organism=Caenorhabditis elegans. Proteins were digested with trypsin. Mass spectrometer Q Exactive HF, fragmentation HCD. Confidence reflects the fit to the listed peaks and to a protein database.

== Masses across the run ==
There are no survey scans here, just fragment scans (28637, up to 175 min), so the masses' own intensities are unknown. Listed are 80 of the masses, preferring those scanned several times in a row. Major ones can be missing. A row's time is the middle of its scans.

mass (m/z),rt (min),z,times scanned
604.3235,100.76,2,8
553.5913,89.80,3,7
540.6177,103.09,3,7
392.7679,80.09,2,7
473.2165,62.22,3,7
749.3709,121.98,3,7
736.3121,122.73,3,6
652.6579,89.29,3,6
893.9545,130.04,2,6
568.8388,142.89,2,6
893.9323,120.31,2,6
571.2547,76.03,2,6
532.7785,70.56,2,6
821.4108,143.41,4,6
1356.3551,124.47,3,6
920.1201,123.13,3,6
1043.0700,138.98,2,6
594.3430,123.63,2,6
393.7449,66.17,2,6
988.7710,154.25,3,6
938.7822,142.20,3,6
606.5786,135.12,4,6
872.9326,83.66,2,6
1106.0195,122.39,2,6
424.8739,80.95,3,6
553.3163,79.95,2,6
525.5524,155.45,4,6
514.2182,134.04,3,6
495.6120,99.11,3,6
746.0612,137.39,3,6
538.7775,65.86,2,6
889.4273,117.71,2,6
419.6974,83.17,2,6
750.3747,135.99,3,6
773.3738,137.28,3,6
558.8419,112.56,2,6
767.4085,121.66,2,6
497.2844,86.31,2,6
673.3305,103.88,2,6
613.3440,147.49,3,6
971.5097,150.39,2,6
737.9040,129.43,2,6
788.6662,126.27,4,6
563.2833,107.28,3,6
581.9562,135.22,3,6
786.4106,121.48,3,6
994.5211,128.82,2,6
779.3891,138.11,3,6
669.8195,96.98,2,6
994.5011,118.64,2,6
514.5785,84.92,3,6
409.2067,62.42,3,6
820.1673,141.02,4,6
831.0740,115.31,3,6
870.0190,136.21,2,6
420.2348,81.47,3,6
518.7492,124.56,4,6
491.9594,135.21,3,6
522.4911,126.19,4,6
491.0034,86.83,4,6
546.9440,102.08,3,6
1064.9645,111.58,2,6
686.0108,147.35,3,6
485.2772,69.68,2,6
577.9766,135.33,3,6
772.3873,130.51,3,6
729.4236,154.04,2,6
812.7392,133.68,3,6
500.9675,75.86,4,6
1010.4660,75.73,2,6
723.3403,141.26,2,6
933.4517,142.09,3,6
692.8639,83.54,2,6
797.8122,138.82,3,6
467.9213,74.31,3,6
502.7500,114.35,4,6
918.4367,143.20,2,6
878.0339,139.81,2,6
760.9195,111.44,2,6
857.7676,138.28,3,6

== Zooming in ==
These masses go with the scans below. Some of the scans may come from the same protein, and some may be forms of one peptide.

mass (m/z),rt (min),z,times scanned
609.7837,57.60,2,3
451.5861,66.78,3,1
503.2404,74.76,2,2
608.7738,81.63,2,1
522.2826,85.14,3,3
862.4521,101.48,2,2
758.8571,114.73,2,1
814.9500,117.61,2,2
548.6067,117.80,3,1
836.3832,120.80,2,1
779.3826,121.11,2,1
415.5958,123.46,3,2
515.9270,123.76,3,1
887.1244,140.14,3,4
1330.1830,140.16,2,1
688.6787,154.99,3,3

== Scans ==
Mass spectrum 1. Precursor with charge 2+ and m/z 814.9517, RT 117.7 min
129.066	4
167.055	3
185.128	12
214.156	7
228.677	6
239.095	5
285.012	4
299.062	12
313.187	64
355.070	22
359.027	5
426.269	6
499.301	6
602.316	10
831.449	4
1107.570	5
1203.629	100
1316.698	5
Shortlist: {"LAQIPAGFANFPAGVR": "high, 90%"}
Protein: Staphylococcal nuclease domain-containing protein 1 (tsn-1, Q19328)
Assignments:
mz,ion
1203.63,y12
313.19,b3
185.13,b2
602.32,y12++
499.30,y5
426.27,b4
1316.70,y13
129.07,internal AG
831.45,y8

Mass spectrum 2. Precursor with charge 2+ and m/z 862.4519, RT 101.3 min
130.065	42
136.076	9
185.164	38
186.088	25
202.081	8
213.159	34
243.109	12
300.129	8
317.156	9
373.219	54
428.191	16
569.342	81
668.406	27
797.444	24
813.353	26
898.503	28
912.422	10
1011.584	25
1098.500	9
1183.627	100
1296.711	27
Shortlist: {"NANQLGDLTEVPVPTR": "very high, 99%"}
Protein: Anion exchange protein (abts-1, B3WFV9)
Assignments:
mz,ion
1183.63,y11
569.34,y5
373.22,y3
898.50,y8
1296.71,y12
668.41,y6
1011.58,y9
186.09,b2
797.44,y7
428.19,b4
243.11,internal NQ
300.13,b3

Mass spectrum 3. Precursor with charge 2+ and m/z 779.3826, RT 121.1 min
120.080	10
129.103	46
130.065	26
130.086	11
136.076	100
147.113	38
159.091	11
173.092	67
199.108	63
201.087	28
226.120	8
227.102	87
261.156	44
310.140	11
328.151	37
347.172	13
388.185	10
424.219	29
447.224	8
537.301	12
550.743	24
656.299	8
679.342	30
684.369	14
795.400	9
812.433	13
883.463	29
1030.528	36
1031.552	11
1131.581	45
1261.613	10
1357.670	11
Shortlist: {"AEPETFAQFLYNK": "very high, 99%"}
Protein: Probable sodium/potassium-transporting ATPase subunit beta-3 (nkb-3, Q9XUY5)
Assignments:
mz,ion
136.08,imm(Y)
227.10,internal EP
173.09,a2
199.11,internal EP-CO
129.10,y1-H2O
1131.58,y9
261.16,y2
147.11,y1
328.15,internal PET
1030.53,y8
679.34,y11++
424.22,y3
883.46,y7
201.09,b2
684.37,y5
347.17,internal FAQ
812.43,y6
537.30,y4
1357.67,y11
310.14,internal PET-H2O
130.09,y1-NH3
120.08,imm(F)
795.40,y6-NH3

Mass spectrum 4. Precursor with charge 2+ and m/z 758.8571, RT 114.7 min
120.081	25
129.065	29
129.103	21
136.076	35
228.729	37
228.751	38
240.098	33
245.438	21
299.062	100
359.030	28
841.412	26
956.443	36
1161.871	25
Shortlist: {"EQFGVDNFEYLR": "low, 60%", "something else": "low, 40%"}
Protein: 1-phosphatidylinositol-5-phosphate 4-kinase (ppk-2, Q9BL73), if the peptide is right
Assignments:
mz,ion
956.44,y7
136.08,imm(Y)
240.10,b2-H2O
841.41,y6
120.08,imm(F)

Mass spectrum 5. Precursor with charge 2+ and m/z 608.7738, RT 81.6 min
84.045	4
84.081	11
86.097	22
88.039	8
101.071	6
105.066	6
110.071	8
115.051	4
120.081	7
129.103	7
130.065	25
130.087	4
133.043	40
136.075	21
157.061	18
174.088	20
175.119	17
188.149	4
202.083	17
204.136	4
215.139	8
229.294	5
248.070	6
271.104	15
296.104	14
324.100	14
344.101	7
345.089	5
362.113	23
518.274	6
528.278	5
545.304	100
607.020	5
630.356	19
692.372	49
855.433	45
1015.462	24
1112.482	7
Shortlist: {"NSC(+57.02)YFPSSVR": "very high, 99%"}
Protein: Anion exchange protein (abts-1, B3WFV9)
Assignments:
mz,ion
545.30,y5
692.37,y6
855.43,y7
133.04,imm(C(cam))
1015.46,y8
362.11,b3
136.08,imm(Y)
174.09,a2
202.08,b2
175.12,y1
324.10,internal C(+57.02)Y
296.10,internal C(+57.02)Y-CO
120.08,imm(F)
344.10,b3-H2O
248.07,internal SC(+57.02)
345.09,b3-NH3
528.28,y5-NH3

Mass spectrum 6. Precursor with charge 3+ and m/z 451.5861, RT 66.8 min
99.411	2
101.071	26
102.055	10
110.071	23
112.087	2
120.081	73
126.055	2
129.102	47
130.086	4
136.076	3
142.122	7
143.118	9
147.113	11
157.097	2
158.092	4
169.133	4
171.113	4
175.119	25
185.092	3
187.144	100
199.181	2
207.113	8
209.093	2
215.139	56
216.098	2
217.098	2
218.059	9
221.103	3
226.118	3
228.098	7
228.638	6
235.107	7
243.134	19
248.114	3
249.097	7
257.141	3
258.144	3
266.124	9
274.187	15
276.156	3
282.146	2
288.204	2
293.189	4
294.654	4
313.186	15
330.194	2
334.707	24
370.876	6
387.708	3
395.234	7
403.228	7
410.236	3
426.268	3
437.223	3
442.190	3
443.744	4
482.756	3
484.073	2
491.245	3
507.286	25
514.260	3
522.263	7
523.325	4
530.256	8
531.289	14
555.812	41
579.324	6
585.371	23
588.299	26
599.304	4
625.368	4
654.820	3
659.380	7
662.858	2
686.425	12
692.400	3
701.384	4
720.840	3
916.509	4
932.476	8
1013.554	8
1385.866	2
Shortlist: {"IEPPSKLPSQEK": "very high, 99%"}
Protein: Anion exchange protein (abts-1, B3WFV9)
Assignments:
mz,ion
215.14,a2
129.10,y1-H2O
555.81,y10++
588.30,y5
101.07,imm(Q)
507.29,y9++
243.13,b2
313.19,internal PSK
147.11,y1
102.06,imm(E)
1013.55,y9
370.88,y10+++
523.33,internal PPSKL
701.38,y6
130.09,y1-NH3
916.51,y8
294.65,y5++
258.14,y2-H2O
276.16,y2
491.25,y4
442.19,internal PSQE
426.27,internal PSKL
282.15,internal PPS
Apparently also in the isolation window: TIFDQHQGTDKQEVR/4 at m/z 451.23, with y1 175.12, y2 274.19, y3 403.23, y4 531.29, y5 659.38, y8 932.48

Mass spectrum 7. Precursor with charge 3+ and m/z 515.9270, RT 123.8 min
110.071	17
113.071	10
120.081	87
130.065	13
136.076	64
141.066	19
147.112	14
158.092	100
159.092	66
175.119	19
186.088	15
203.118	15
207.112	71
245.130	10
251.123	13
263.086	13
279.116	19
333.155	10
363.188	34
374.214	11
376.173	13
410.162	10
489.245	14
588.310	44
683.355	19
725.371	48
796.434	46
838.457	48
Shortlist: {"NAFMMLLHVDQAR": "very high, 99%"}
Protein: Coatomer subunit beta (copb-1, Q9TYL9)
Assignments:
mz,ion
158.09,a2
120.08,imm(F)
838.46,y7
725.37,y6
588.31,y5
363.19,y6++
279.12,internal FM
175.12,y1
110.07,imm(H)
186.09,b2
489.25,y4
376.17,internal MML
251.12,internal FM-CO
263.09,internal MM
374.21,y3
245.13,internal ML
333.16,b3

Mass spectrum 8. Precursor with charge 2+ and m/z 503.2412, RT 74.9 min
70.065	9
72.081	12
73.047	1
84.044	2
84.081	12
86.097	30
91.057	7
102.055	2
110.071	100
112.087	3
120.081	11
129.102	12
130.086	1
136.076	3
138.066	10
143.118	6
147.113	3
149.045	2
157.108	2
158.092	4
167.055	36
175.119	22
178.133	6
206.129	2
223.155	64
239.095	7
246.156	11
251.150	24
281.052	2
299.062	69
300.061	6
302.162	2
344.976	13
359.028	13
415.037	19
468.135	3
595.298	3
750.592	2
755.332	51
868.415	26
Shortlist: {"HIC(+57.02)C(+57.02)FIR": "very high, 98%"}
Protein: Anion exchange protein (abts-1, B3WFV9)
Assignments:
mz,ion
110.07,imm(H)
223.16,a2
755.33,y5
86.10,imm(L/I)
868.42,y6
251.15,b2
175.12,y1
120.08,imm(F)
158.09,y1-NH3
595.30,y4
112.09,imm(R-NH3)
468.14,internal C(+57.02)C(+57.02)F
157.11,y1-H2O

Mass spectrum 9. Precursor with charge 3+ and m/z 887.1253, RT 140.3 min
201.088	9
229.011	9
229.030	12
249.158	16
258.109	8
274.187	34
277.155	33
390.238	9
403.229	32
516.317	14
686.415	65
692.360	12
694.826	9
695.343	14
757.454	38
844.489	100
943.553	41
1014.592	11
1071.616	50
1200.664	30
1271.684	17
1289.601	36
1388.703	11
Shortlist: {"IYLGGTSPADAENVAEGAVSAGLLEVR": "very high, 99%"}
Protein: Staphylococcal nuclease domain-containing protein 1 (tsn-1, Q19328)
Assignments:
mz,ion
844.49,y8
686.42,y6
1071.62,y11
943.55,y9
757.45,y7
1289.60,b13
274.19,y2
277.16,b2
403.23,y3
1200.66,y12
1271.68,y13
249.16,a2
516.32,y4
692.36,b7
1014.59,y10
201.09,internal AE
390.24,b3
258.11,internal ADA

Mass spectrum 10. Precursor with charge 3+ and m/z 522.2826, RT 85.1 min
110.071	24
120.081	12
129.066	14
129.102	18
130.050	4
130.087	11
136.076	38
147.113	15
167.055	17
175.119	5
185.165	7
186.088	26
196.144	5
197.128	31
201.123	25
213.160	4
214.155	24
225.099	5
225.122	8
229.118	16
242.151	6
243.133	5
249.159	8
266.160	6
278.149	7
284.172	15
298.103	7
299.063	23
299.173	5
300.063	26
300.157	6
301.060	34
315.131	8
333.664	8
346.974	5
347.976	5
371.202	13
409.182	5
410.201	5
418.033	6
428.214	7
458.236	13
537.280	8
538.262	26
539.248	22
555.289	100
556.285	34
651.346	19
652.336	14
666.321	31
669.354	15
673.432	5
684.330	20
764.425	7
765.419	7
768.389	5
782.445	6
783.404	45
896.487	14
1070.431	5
Shortlist: {"QIGQELLVEPSSHK": "very high, 99%"}
Protein: Anion exchange protein (abts-1, B3WFV9)
Assignments:
mz,ion
555.29,y5
783.40,y7
666.32,y6-H2O
186.09,internal GQ
538.26,b5-H2O
201.12,internal VE-CO
214.16,a2
110.07,imm(H)
539.25,b5-NH3
684.33,y6
651.35,b6-H2O
129.10,y1-H2O
229.12,internal VE
147.11,y1
669.35,b6
284.17,y2
896.49,y8
652.34,b6-NH3
458.24,y4
371.20,y3
130.09,y1-NH3
225.12,b2-NH3
333.66,y6-H2O++
315.13,internal GQE
537.28,y5-H2O
185.17,internal LV-CO
278.15,y5++
428.21,internal IGQE
765.42,b7-NH3
764.43,b7-H2O
266.16,y2-H2O
242.15,b2
782.45,b7
410.20,b4-NH3
409.18,internal PSSH
225.10,internal SH
243.13,internal EL
299.17,b3
213.16,internal LV

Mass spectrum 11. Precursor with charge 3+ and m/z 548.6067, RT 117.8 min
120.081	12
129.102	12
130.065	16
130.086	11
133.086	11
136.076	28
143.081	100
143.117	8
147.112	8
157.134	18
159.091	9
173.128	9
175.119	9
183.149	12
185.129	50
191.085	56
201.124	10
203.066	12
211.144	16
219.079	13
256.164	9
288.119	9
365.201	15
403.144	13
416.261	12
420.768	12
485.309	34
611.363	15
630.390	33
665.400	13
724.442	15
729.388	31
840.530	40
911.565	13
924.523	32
Shortlist: {"SMDSEAVAELHSVLR": "high, 90%"}
Protein: 1-phosphatidylinositol-5-phosphate 4-kinase (ppk-2, Q9BL73)
Assignments:
mz,ion
191.09,a2
924.52,y8
611.36,y5
724.44,y6
219.08,b2
175.12,y1

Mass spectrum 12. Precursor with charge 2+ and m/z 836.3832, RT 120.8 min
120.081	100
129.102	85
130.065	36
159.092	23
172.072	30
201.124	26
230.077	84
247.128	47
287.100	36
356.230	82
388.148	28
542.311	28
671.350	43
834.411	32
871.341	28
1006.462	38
Shortlist: {"KNIWEYGDFTGNDI": "high, 90%"}
Protein: Staphylococcal nuclease domain-containing protein 1 (tsn-1, Q19328)
Assignments:
mz,ion
120.08,imm(F)
230.08,internal ND
356.23,b3
247.13,y2
671.35,b5
1006.46,b8
287.10,internal GND
834.41,b6
172.07,internal GN
542.31,b4
388.15,internal TGND
159.09,imm(W)

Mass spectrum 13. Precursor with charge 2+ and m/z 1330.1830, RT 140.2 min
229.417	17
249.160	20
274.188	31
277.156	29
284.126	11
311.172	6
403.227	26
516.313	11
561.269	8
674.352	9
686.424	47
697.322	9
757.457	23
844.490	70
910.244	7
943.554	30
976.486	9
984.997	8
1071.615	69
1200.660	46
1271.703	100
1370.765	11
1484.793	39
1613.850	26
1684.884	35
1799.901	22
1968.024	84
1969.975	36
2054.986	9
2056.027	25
The same neutral mass as scan 9, at another charge and at about the same time. The peaks in common include scan 9's y4, y6, y7, y8, y9, y11, y12 and y13.
Shortlist: {"IYLGGTSPADAENVAEGAVSAGLLEVR": "very high, 99%"}
Protein: Staphylococcal nuclease domain-containing protein 1 (tsn-1, Q19328)
Assignments:
mz,ion
1271.70,y13
1968.02,y20
844.49,y8
1071.62,y11
686.42,y6
1200.66,y12
1484.79,y15
1684.88,y17
274.19,y2
943.55,y9
277.16,b2
1613.85,y16
403.23,y3
757.46,y7
1799.90,y18
249.16,a2
1370.77,y14
516.31,y4
284.13,internal PAD
674.35,b7-H2O

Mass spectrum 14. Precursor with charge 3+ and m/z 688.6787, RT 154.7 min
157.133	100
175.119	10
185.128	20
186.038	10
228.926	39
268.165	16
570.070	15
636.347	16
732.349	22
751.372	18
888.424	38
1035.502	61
Shortlist: {"AIATLMADEIFHDVAYGAR": "high, 90%"}
Protein: Anion exchange protein (abts-1, B3WFV9)
Assignments:
mz,ion
157.13,a2
1035.50,y9
888.42,y8
732.35,y13++
185.13,b2
751.37,y7
636.35,y6
175.12,y1

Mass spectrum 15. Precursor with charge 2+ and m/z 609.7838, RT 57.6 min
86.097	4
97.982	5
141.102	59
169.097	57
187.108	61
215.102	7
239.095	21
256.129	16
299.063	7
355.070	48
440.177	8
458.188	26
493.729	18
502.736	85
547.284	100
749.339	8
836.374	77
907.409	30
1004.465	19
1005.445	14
Shortlist: {"DVPASSDPTSSR": "high, 90%"}
Protein: Anion exchange protein (abts-1, B3WFV9)
Assignments:
mz,ion
547.28,y5
502.74,y10++
836.37,y8
187.11,a2
141.10,internal PA-CO
169.10,internal PA
907.41,y9
458.19,internal PASSD
1004.47,y10
493.73,y10-H2O++
256.13,internal PAS
749.34,y7
215.10,b2

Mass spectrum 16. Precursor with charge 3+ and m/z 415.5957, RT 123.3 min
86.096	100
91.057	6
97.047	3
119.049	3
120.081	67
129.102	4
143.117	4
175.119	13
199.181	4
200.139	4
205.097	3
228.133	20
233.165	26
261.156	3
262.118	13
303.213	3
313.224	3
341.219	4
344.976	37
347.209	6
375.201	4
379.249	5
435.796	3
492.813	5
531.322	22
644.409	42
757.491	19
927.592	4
Shortlist: {"LFGGLILDIKR": "very high, 99%"}
Protein: Anion exchange protein (abts-1, B3WFV9)
Assignments:
mz,ion
86.10,imm(L/I)
120.08,imm(F)
644.41,y5
233.17,a2
531.32,y4
228.13,internal GGL
757.49,y6
175.12,y1
262.12,internal FGG
347.21,a4
379.25,y6++
492.81,y9++
341.22,internal GGLI
200.14,y3-NH3++
927.59,y8
375.20,b4
261.16,b2
303.21,y2
435.80,y7++
205.10,internal FG

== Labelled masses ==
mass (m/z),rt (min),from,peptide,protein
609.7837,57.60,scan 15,DVPASSDPTSSR,abts-1
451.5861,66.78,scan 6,IEPPSKLPSQEK,abts-1
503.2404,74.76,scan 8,HIC(+57.02)C(+57.02)FIR,abts-1
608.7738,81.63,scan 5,NSC(+57.02)YFPSSVR,abts-1
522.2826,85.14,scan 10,QIGQELLVEPSSHK,abts-1
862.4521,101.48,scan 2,NANQLGDLTEVPVPTR,abts-1
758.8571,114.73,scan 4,EQFGVDNFEYLR (uncertain),"ppk-2, if the peptide is right"
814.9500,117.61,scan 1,LAQIPAGFANFPAGVR,tsn-1
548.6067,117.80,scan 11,SMDSEAVAELHSVLR,ppk-2
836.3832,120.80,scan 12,KNIWEYGDFTGNDI,tsn-1
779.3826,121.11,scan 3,AEPETFAQFLYNK,nkb-3
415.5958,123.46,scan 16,LFGGLILDIKR,abts-1
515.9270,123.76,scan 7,NAFMMLLHVDQAR,copb-1
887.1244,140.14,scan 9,IYLGGTSPADAENVAEGAVSAGLLEVR,tsn-1
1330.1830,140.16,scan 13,IYLGGTSPADAENVAEGAVSAGLLEVR,tsn-1
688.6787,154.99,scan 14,AIATLMADEIFHDVAYGAR,abts-1

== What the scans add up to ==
- Scans 1, 9, 12 and 13: 3 peptides of Staphylococcal nuclease domain-containing protein 1 (tsn-1, Q19328). These scans cover residues 113-139, 788-803 and 901-914 of its 914 residues.
- Scans 2, 5, 6, 8, 10, 14, 15 and 16: 8 peptides of Anion exchange protein (abts-1, B3WFV9). These scans cover residues 351-357, 360-375, 396-414, 444-455, 458-471, 497-507, 766-775 and 1151-1162 of its 1215 residues.